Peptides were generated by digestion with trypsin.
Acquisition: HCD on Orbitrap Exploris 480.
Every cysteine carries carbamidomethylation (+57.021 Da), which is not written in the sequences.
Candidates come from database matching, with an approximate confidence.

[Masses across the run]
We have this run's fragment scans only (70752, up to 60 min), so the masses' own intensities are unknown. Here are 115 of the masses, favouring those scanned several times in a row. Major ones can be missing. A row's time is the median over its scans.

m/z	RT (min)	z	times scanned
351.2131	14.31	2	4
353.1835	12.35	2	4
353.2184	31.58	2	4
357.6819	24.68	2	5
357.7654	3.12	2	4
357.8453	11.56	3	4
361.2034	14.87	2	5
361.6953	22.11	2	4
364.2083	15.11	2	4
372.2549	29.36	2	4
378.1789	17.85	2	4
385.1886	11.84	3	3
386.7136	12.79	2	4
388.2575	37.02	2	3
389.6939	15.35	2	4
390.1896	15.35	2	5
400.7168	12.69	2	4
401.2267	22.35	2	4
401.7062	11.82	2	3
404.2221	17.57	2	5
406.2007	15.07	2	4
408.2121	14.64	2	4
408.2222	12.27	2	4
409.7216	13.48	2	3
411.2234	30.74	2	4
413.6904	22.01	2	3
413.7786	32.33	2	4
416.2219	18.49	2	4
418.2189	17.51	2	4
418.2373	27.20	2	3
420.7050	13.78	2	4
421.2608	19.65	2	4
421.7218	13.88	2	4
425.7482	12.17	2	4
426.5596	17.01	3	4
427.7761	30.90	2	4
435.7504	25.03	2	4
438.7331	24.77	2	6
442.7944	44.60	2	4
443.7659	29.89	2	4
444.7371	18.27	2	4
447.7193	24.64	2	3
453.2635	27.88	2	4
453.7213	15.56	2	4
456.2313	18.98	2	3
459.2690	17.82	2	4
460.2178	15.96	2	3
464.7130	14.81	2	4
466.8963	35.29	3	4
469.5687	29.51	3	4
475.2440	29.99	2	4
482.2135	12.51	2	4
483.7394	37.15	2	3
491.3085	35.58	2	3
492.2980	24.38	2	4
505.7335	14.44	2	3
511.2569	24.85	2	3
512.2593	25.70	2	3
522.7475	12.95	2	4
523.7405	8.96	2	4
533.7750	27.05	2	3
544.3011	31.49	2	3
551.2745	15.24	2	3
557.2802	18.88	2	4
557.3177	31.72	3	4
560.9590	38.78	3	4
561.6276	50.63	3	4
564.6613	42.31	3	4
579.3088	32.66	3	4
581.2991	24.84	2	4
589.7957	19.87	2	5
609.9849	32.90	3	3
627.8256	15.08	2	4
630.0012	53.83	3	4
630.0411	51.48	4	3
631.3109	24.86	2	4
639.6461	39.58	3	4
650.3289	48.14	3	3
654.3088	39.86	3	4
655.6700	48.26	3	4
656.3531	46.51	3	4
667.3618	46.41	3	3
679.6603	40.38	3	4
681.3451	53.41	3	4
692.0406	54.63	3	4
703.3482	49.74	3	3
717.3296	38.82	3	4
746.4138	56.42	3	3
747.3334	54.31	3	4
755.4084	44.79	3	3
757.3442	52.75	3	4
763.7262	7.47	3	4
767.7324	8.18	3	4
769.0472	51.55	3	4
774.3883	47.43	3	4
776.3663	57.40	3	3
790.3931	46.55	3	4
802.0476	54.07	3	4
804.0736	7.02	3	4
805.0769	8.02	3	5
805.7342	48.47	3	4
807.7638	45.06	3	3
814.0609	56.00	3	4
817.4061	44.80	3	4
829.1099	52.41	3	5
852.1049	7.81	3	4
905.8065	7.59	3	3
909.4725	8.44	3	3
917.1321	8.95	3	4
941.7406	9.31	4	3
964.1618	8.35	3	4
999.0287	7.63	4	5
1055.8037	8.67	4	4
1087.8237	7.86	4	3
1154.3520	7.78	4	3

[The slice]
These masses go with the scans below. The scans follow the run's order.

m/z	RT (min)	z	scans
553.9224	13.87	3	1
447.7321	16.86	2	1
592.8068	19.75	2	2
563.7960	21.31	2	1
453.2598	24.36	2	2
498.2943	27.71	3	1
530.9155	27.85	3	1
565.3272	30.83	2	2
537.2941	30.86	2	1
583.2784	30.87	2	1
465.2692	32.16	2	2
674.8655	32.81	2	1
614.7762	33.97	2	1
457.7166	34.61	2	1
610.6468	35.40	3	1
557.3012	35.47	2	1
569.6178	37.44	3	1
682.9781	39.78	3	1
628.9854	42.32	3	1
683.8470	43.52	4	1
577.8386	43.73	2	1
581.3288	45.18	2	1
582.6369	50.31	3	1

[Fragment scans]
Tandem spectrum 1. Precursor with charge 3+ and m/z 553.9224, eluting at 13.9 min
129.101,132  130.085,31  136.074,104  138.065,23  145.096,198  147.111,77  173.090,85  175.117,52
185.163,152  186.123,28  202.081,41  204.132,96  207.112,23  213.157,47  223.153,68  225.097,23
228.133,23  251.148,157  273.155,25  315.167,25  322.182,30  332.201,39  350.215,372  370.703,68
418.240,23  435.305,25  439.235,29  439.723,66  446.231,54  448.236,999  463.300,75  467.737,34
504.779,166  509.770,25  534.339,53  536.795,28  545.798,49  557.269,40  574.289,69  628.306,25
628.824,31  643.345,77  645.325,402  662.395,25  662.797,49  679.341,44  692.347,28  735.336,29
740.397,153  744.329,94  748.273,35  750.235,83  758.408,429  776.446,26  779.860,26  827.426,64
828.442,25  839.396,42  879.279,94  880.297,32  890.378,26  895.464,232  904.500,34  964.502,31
Best match: TAYCEAHSPPGAATAR, 0.99
Annotated peaks:
- 136.074: immonium Y
- 145.096: a2
- 173.090: b2
- 175.117: y1
- 322.182: y7++
- 370.703: y8++
- 418.240: y4
- 643.345: y7
- 662.797: y13++
- 735.336: y14-H2O++
- 740.397: y8
- 744.329: y14++
- 779.860: y15++
- 827.426: y9
- 964.502: y10
Likely interfering peptide: VLHLAQNQGK, 2+, precursor 554.32. Ions: y1 147.111, y2 204.132, b2 213.157, b3 350.215, y4 446.231, b4 463.300, y5 574.289, y6 645.325, b6 662.395, y7 758.408, y8 895.464

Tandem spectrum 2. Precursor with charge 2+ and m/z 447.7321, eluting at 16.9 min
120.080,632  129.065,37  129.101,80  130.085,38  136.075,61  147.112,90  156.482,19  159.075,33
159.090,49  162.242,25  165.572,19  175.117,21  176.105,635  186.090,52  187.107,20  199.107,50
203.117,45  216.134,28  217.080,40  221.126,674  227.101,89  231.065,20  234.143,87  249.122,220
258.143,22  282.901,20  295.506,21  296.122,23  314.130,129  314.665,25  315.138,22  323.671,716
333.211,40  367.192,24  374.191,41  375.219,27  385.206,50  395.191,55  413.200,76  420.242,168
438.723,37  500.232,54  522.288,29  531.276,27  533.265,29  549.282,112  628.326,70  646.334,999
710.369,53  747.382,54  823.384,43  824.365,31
Best match: FTPESVSK, 0.99
Annotated peaks:
- 120.080: immonium F
- 129.101: y1-H2O
- 130.085: y1-NH3
- 147.112: y1
- 187.107: internal SV
- 199.107: internal TP
- 216.134: y2-H2O
- 217.080: internal ES
- 221.126: a2
- 227.101: internal PE
- 234.143: y2
- 249.122: b2
- 296.122: internal PES-H2O
- 314.130: internal PES
- 314.665: y6-H2O++
- 323.671: y6++
- 333.211: y3
- 374.191: y7++
- 413.200: internal PESV
- 420.242: y4
- 438.723: p-H2O++
- 500.232: internal PESVS
- 531.276: y5-H2O
- 549.282: y5
- 628.326: y6-H2O
- 646.334: y6
- 747.382: y7

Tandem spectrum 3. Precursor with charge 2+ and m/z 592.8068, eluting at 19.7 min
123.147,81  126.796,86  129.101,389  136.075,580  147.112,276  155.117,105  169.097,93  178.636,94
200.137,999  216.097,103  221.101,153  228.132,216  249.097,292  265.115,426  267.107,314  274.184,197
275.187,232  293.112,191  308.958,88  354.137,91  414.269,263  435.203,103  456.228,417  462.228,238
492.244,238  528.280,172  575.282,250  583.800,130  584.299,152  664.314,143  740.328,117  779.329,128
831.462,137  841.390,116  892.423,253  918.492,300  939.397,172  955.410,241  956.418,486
Best match: EHSAFQAPAVK, 0.90
Annotated peaks:
- 129.101: y1-H2O
- 147.112: y1
- 249.097: b2-H2O
- 267.107: b2
- 354.137: b3
- 414.269: y4
- 528.280: y10++
- 583.800: p-H2O++
- 584.299: p-H2O++ isotope
- 831.462: y8
- 918.492: y9

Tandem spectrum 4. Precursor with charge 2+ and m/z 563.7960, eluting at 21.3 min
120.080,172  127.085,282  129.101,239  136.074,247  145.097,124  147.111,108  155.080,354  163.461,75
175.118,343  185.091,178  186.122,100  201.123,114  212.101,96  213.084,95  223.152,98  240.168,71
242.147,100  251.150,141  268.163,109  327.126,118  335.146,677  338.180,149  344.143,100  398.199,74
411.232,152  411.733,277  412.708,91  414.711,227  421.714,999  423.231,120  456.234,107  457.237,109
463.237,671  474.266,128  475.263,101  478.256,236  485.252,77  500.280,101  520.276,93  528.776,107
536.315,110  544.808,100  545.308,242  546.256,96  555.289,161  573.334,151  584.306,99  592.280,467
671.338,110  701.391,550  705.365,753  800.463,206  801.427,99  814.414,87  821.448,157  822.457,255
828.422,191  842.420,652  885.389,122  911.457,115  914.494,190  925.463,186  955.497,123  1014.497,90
Best match: DPNVQVVAER, 0.99
Annotated peaks:
- 175.118: y1
- 185.091: a2
- 213.084: b2
- 327.126: b3
- 457.237: y4-NH3
- 474.266: y4
- 555.289: p-NH3++
- 573.334: y5
- 701.391: y6
- 800.463: y7
- 914.494: y8

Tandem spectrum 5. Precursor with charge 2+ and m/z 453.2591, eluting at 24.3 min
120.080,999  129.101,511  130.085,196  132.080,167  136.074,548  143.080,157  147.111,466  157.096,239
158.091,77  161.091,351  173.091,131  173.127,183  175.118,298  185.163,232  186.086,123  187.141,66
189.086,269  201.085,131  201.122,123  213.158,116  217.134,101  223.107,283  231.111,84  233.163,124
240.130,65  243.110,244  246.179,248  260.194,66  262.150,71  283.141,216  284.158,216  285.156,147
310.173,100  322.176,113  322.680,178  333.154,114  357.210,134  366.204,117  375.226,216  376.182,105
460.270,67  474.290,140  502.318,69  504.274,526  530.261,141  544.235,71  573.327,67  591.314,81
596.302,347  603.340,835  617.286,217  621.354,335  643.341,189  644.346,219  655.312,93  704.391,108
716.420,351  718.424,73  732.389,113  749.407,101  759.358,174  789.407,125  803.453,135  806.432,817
Best match: VGQFVEVK, 0.99
Annotated peaks:
- 120.080: immonium F
- 129.101: a2
- 130.085: y1-NH3
- 147.111: y1
- 157.096: b2
- 158.091: internal GQ-CO
- 186.086: internal GQ
- 246.179: y2
- 285.156: b3
- 333.154: internal GQF
- 357.210: y3-H2O
- 366.204: y6-H2O++
- 375.226: y3
- 376.182: internal FVE
- 474.290: y4
- 603.340: y5-H2O
- 621.354: y5
- 732.389: y6-NH3
- 749.407: y6
- 789.407: y7-NH3
- 806.432: y7

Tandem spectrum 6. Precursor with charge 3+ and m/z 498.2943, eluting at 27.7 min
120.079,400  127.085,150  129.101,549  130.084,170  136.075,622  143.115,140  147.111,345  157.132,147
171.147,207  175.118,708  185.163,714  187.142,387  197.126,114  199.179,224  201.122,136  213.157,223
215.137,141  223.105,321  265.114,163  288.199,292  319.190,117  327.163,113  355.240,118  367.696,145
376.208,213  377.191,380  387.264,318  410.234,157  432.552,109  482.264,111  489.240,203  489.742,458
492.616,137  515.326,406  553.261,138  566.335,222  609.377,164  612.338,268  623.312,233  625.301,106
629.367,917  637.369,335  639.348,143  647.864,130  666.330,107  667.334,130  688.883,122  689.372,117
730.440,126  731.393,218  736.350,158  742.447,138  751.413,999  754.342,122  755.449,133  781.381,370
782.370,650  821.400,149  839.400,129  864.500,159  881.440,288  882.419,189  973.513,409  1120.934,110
Best match: VVRPNANINQVLR, 0.99
Annotated peaks:
- 171.147: a2
- 175.118: y1
- 288.199: y2
- 319.190: b6++
- 355.240: b3
- 367.696: b7-NH3++
- 376.208: b7++
- 387.264: y3
- 492.616: p-NH3+++
- 515.326: y4
- 566.335: b5
- 609.377: a6
- 612.338: y5-NH3
- 629.367: y5
- 637.369: b6
- 639.348: y11-NH3++
- 647.864: y11++
- 688.883: y12-NH3++
- 742.447: y6
- 751.413: b7
- 864.500: b8

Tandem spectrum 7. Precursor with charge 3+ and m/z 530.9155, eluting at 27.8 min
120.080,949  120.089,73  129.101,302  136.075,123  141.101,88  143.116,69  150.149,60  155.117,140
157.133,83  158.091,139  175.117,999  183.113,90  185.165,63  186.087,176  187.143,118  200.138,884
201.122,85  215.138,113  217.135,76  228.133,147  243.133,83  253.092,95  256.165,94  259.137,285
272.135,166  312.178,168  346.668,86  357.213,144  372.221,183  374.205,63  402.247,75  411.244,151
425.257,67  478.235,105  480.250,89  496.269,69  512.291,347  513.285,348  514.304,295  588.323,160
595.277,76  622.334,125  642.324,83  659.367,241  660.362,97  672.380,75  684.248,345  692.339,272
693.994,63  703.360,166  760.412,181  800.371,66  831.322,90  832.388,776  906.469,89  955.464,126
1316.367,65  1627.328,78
Best match: HDNTTDFTFTVHR, 0.99
Annotated peaks:
- 120.080: immonium F
- 158.091: y1-NH3
- 175.117: y1
- 253.092: b2
- 312.178: y2
- 411.244: y3
- 512.291: y4
- 642.324: y5-NH3
- 659.367: y5
- 684.248: b6
- 760.412: y6
- 831.322: b7

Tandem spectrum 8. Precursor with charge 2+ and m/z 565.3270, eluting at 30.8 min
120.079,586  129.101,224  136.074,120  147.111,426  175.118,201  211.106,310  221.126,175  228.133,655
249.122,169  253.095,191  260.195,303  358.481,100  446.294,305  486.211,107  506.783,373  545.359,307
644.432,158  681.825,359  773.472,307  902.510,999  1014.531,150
Best match: VQEEVVSVLK, 0.99
Annotated peaks:
- 129.101: y1-H2O
- 147.111: y1
- 211.106: b2-NH3
- 228.133: b2
- 260.195: y2
- 446.294: y4
- 486.211: b4
- 506.783: y9-H2O++
- 545.359: y5
- 644.432: y6
- 773.472: y7
- 902.510: y8

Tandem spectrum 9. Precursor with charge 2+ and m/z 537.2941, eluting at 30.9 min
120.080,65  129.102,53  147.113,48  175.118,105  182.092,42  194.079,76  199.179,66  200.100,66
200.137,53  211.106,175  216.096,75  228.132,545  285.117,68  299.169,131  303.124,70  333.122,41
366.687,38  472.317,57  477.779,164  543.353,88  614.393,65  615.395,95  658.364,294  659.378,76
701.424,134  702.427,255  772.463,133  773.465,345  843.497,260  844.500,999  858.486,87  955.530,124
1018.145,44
Best match: unassigned

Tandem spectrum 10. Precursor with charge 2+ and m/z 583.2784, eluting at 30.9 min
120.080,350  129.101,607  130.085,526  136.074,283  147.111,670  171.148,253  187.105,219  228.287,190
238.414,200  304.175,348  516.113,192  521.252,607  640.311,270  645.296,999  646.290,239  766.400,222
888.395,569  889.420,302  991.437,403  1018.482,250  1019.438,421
Best match: FRPEDWGMK, 0.90
Annotated peaks:
- 120.080: immonium F
- 129.101: y1-H2O
- 130.085: y1-NH3
- 147.111: y1
- 304.175: b2
- 521.252: y4
- 645.296: b5
- 888.395: b7
- 991.437: a8
- 1018.482: y8
- 1019.438: b8

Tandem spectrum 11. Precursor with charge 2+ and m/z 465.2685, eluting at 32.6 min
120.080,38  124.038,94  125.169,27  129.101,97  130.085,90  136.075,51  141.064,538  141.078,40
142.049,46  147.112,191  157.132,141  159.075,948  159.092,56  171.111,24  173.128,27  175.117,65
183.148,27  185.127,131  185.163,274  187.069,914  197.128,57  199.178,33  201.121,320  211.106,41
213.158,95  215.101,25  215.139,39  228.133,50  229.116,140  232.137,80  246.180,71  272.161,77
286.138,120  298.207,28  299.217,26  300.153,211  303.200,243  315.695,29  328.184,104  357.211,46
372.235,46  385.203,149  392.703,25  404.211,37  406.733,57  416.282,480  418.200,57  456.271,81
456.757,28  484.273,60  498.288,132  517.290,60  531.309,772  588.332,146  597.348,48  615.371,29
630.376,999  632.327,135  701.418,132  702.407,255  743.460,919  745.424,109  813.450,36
Best match: GELVDLGVK, 0.99
Annotated peaks:
- 129.101: y1-H2O
- 130.085: y1-NH3
- 147.112: y1
- 159.075: a2
- 171.111: internal LG
- 185.163: internal LV-CO
- 187.069: b2
- 201.121: internal DL-CO
- 213.158: internal LV
- 215.101: internal VD
- 229.116: internal DL
- 246.180: y2
- 272.161: a3
- 286.138: internal DLG
- 300.153: b3
- 303.200: y3
- 315.695: y6++
- 328.184: internal LVD
- 372.235: y7++
- 385.203: internal VDLG
- 416.282: y4
- 531.309: y5
- 630.376: y6
- 743.460: y7

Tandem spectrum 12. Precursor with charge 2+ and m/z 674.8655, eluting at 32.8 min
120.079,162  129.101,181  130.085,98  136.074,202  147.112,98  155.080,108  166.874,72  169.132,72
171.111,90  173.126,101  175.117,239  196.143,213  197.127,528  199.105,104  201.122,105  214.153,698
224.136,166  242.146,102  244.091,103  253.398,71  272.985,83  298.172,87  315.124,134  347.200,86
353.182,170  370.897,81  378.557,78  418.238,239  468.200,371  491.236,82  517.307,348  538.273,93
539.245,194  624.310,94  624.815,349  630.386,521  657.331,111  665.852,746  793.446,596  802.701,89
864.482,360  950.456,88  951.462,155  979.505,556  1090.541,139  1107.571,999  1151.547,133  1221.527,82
Best match: QIQDAYIVAATR, 0.99
Annotated peaks:
- 136.074: immonium Y
- 171.111: internal VA
- 175.117: y1
- 214.153: a2
- 224.136: b2-H2O
- 242.146: b2
- 244.091: internal QD
- 315.124: internal QDA
- 347.200: y3
- 353.182: b3-NH3
- 418.238: y4
- 468.200: b4-NH3
- 517.307: y5
- 539.245: b5-NH3
- 630.386: y6
- 665.852: p-H2O++
- 793.446: y7
- 864.482: y8
- 979.505: y9
- 1090.541: y10-NH3
- 1107.571: y10

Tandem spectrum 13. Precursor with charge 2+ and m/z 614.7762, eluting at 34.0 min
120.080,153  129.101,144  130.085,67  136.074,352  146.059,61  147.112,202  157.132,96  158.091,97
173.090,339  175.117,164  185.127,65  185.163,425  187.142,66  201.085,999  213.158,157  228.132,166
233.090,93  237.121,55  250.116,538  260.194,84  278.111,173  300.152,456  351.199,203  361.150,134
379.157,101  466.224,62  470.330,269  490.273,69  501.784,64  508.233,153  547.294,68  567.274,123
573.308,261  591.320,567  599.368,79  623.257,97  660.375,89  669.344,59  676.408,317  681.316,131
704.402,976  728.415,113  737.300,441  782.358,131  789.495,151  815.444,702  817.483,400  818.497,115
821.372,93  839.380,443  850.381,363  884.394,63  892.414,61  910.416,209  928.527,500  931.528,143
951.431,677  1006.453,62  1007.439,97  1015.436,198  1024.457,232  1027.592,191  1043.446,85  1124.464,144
Best match: NYTINDMMAR, 0.99
Annotated peaks:
- 136.074: immonium Y
- 158.091: y1-NH3
- 175.117: y1
- 250.116: a2
- 278.111: b2
- 361.150: b3-H2O
- 379.157: b3
- 508.233: y4
- 623.257: y5
- 737.300: y6
- 850.381: y7
- 951.431: y8
Likely interfering peptide: RVYATILNAGTNTDGFK, 3+, precursor 614.32. Ions: y1 147.112, y3 351.199, y4 466.224, b4 490.273, y5 567.274, b5 591.320, y6 681.316, b6 704.402, y7 782.358, b7 817.483, y8 839.380, y9 910.416, b8 931.528, y10 1024.457

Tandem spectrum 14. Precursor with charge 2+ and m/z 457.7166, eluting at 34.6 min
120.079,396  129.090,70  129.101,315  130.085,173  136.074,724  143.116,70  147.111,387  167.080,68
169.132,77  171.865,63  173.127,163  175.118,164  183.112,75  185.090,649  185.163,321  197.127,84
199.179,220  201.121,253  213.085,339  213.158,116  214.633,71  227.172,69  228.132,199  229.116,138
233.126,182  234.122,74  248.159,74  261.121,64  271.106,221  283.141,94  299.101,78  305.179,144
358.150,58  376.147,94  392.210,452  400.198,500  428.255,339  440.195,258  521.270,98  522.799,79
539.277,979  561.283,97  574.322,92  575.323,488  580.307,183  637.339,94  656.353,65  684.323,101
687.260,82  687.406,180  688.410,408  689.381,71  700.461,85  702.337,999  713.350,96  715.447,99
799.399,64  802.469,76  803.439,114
Best match: DPYFSGTK, 0.99
Annotated peaks:
- 120.079: immonium F
- 129.101: y1-H2O
- 130.085: y1-NH3
- 136.074: immonium Y
- 147.111: y1
- 185.090: a2
- 213.085: b2
- 233.126: internal PY-CO
- 248.159: y2
- 261.121: internal PY
- 305.179: y3
- 376.147: b3
- 392.210: y4
- 400.198: y7++
- 521.270: y5-H2O
- 539.277: y5
- 684.323: y6-H2O
- 702.337: y6
- 799.399: y7

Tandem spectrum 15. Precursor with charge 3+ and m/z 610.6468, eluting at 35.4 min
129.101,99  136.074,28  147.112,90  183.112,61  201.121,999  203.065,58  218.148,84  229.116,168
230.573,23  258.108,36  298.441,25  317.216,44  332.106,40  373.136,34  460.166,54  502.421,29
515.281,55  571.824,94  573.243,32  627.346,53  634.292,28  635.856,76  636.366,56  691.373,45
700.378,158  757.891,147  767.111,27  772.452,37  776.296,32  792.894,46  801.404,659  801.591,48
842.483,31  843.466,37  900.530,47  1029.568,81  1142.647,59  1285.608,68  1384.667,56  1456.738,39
Best match: DLSDEQIEQLRGEVAK, 0.99
Annotated peaks:
- 129.101: y1-H2O
- 147.112: y1
- 201.121: a2
- 203.065: internal SD
- 218.148: y2
- 229.116: b2
- 258.108: internal EQ
- 317.216: y3
- 332.106: internal SDE
- 460.166: internal SDEQ
- 515.281: y9++
- 571.824: y10++
- 627.346: y11-NH3++
- 635.856: y11++
- 691.373: y12-H2O++
- 700.378: y12++
- 757.891: y13++
- 772.452: y7
- 792.894: y14-NH3++
- 801.404: y14++
- 900.530: y8
- 1029.568: y9
- 1142.647: y10
- 1384.667: b12

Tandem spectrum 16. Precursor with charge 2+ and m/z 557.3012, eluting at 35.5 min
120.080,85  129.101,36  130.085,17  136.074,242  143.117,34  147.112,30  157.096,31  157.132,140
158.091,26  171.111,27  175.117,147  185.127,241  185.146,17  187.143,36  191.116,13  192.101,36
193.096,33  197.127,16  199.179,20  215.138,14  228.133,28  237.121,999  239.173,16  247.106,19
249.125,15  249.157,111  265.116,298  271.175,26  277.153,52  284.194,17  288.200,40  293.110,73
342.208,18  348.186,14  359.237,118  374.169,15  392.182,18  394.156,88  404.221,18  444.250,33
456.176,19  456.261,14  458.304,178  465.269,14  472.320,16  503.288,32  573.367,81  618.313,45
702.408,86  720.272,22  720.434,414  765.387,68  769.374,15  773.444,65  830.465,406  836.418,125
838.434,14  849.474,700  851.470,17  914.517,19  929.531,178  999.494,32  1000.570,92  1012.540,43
Best match: TYEYVVALR, 0.99
Annotated peaks:
- 136.074: immonium Y
- 143.117: internal VA-CO
- 157.132: internal AL-CO
- 158.091: y1-NH3
- 171.111: internal VA
- 175.117: y1
- 185.127: internal AL
- 237.121: a2
- 247.106: b2-H2O
- 265.116: b2
- 271.175: y2-NH3
- 284.194: internal VAL
- 288.200: y2
- 293.110: internal YE
- 342.208: y3-NH3
- 359.237: y3
- 394.156: b3
- 458.304: y4
- 720.434: y6
- 849.474: y7
- 1012.540: y8

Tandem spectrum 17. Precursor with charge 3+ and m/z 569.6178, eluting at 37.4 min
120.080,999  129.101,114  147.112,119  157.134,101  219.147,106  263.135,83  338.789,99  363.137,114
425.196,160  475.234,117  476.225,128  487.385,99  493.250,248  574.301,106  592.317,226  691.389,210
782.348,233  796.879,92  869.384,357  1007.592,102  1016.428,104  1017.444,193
Best match: QHNLVVFSDEIYDK, 0.99
Annotated peaks:
- 120.080: immonium F
- 129.101: y1-H2O
- 147.112: y1
- 363.137: b3-NH3
- 425.196: y3
- 475.234: b4-H2O
- 476.225: b4-NH3
- 493.250: b4
- 574.301: b5-H2O
- 592.317: b5
- 691.389: b6
- 782.348: y6
- 869.384: y7

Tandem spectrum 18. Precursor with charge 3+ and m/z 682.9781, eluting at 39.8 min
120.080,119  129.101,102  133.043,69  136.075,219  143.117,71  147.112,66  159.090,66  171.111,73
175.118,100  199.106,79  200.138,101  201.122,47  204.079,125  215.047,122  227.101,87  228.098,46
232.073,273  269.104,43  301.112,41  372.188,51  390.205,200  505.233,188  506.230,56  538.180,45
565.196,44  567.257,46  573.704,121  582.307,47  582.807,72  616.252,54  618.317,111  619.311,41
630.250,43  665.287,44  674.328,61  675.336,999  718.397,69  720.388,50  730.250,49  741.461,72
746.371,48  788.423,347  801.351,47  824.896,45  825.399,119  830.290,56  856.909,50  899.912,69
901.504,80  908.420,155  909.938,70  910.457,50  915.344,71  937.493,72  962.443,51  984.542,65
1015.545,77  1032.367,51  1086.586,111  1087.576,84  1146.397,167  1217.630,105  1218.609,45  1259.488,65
Best match: ACSQDMHMANLLGIDTNR, 0.99
Annotated peaks:
- 133.043: immonium C(cam)
- 143.117: internal LG-CO
- 171.111: internal LG
- 175.118: y1
- 204.079: a2
- 232.073: b2
- 269.104: internal MH
- 390.205: y3
- 505.233: y4
- 565.196: b10-NH3++
- 573.704: b10++
- 618.317: y5
- 630.250: b11++
- 675.336: y6
- 788.423: y7
- 830.290: b7
- 899.912: y16-NH3++
- 901.504: y8
- 908.420: y16++
- 1015.545: y9
- 1032.367: b9
- 1086.586: y10
- 1146.397: b10
- 1217.630: y11
- 1259.488: b11

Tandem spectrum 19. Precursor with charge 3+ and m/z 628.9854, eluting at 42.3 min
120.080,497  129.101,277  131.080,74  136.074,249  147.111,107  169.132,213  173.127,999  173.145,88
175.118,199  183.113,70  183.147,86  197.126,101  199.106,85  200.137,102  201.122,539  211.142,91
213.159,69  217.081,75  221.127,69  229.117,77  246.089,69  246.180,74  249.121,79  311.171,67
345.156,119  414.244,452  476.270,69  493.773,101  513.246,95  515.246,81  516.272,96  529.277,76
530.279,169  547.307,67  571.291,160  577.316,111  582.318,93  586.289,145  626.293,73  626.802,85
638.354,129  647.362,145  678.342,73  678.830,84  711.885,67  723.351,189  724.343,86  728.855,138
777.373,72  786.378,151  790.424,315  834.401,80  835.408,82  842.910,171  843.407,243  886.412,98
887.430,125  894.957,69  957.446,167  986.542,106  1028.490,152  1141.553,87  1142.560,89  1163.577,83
Best match: SLLDTDVLAAYHGDPAAR, 0.99
Annotated peaks:
- 136.074: immonium Y
- 173.127: a2
- 175.118: y1
- 183.113: b2-H2O
- 201.122: b2
- 213.159: internal VL
- 217.081: internal DT
- 229.117: internal LD
- 414.244: y4
- 529.277: y5
- 530.279: b5
- 571.291: y11++
- 586.289: y6
- 678.342: y13++
- 678.830: b13++
- 723.351: y7
- 728.855: y14++
- 777.373: y15-H2O++
- 786.378: y15++
- 834.401: y16-NH3++
- 842.910: y16++
- 843.407: y16++ isotope
- 886.412: y8
- 957.446: y9
- 1028.490: y10
- 1141.553: y11
- 1142.560: y11 isotope

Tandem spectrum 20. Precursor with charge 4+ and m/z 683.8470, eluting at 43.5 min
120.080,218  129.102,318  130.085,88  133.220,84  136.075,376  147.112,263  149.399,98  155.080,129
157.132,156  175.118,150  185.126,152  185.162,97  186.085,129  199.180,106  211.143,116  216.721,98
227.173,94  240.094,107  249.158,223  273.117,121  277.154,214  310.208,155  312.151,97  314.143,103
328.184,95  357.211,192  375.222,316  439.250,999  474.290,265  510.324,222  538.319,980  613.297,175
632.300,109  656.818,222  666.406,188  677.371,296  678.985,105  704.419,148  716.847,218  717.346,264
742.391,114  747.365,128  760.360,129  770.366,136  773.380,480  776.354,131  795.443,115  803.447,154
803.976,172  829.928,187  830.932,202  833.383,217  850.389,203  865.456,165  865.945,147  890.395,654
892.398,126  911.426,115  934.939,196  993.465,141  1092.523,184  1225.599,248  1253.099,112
Best match: KGAEQMNSFKPDVIIALGGGSPMDAAK, 0.90
Annotated peaks:
- 120.080: b3-H2O++
- 129.102: y1-H2O
- 130.085: y1-NH3
- 147.112: y1
- 314.143: b6-H2O++
- 328.184: internal DVI
- 538.319: internal PDVII
- 632.300: y6
- 716.847: b13++
- 717.346: b13++ isotope
- 773.380: b14++
- 776.354: y8
- 829.928: b15++
- 833.383: y9
- 865.456: b16++
- 890.395: y10
- 993.465: b9

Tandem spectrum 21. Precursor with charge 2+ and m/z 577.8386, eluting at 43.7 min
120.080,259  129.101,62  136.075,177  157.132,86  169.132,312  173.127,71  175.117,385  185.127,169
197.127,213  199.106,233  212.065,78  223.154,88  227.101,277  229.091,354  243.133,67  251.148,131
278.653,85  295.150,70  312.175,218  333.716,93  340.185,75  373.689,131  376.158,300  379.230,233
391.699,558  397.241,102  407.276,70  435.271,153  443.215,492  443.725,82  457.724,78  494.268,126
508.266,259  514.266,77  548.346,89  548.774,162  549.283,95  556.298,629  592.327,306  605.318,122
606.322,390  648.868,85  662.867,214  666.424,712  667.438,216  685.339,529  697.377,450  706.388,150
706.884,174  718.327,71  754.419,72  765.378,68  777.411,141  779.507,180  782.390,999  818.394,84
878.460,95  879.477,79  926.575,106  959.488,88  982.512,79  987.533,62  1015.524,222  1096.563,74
Best match: NNFLPPIIAR, 0.60
Annotated peaks:
- 120.080: immonium F
- 175.117: y1
- 212.065: b2-NH3
- 229.091: b2
- 333.716: y6++
- 376.158: b3
- 666.424: y6
- 779.507: y7
- 926.575: y8
Likely interfering peptide: IAIHLNDTHPVLSIPELMHR, 4+, precursor 577.31. Ions: b2 185.127, y2 312.175, y3 443.215, y4 556.298, y5 685.339, y6 782.390, b8 878.460, b9 1015.524

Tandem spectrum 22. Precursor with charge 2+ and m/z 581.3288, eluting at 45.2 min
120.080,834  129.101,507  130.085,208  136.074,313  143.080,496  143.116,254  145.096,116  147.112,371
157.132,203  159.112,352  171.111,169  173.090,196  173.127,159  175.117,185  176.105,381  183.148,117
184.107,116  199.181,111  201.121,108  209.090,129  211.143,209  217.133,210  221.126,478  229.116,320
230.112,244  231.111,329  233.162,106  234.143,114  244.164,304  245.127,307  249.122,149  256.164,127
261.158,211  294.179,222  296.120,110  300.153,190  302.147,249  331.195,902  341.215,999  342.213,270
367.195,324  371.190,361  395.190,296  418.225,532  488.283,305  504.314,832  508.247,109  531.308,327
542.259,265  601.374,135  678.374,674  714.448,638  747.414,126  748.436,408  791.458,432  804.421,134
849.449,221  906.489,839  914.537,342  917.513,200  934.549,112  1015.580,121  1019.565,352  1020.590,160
Best match: AALDLFLSPSK, 0.99
Annotated peaks:
- 120.080: immonium F
- 129.101: y1-H2O
- 130.085: y1-NH3
- 143.080: b2
- 147.112: y1
- 234.143: y2
- 256.164: b3
- 300.153: internal ALD
- 331.195: y3
- 371.190: b4
- 418.225: y4
- 531.308: y5
- 678.374: y6
- 791.458: y7
- 906.489: y8
- 1019.565: y9

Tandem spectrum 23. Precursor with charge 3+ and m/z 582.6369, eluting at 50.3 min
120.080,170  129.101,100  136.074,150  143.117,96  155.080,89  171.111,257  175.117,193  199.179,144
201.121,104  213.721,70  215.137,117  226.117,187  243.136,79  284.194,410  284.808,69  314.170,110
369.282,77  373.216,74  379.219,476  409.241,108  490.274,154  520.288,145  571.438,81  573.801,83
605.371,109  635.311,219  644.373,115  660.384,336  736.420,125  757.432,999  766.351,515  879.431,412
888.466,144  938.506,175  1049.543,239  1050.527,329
Best match: ELAIAETEMPGLMAIR selected as M+1, 0.90
Annotated peaks:
- 175.117: y1
- 215.137: a2
- 243.136: b2
- 314.170: b3
- 379.219: y7++
- 409.241: b4-H2O
- 490.274: y4
- 660.384: y6
- 757.432: y7
- 888.466: y8

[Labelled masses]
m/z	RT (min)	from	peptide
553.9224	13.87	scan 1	TAYCEAHSPPGAATAR
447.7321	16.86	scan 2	FTPESVSK
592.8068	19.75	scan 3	EHSAFQAPAVK
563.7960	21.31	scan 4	DPNVQVVAER
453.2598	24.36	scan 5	VGQFVEVK
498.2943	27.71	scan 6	VVRPNANINQVLR
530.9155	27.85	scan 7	HDNTTDFTFTVHR
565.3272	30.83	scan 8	VQEEVVSVLK
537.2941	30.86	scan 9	no label
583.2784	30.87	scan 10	FRPEDWGMK
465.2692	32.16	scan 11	GELVDLGVK
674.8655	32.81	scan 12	QIQDAYIVAATR
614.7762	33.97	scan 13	NYTINDMMAR
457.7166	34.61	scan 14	DPYFSGTK
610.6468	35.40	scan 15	DLSDEQIEQLRGEVAK
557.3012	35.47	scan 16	TYEYVVALR
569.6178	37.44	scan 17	QHNLVVFSDEIYDK
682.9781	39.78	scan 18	ACSQDMHMANLLGIDTNR
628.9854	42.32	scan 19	SLLDTDVLAAYHGDPAAR
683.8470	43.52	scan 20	KGAEQMNSFKPDVIIALGGGSPMDAAK
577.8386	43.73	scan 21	NNFLPPIIAR (uncertain)
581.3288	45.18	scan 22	AALDLFLSPSK
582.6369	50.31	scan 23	ELAIAETEMPGLMAIR selected as M+1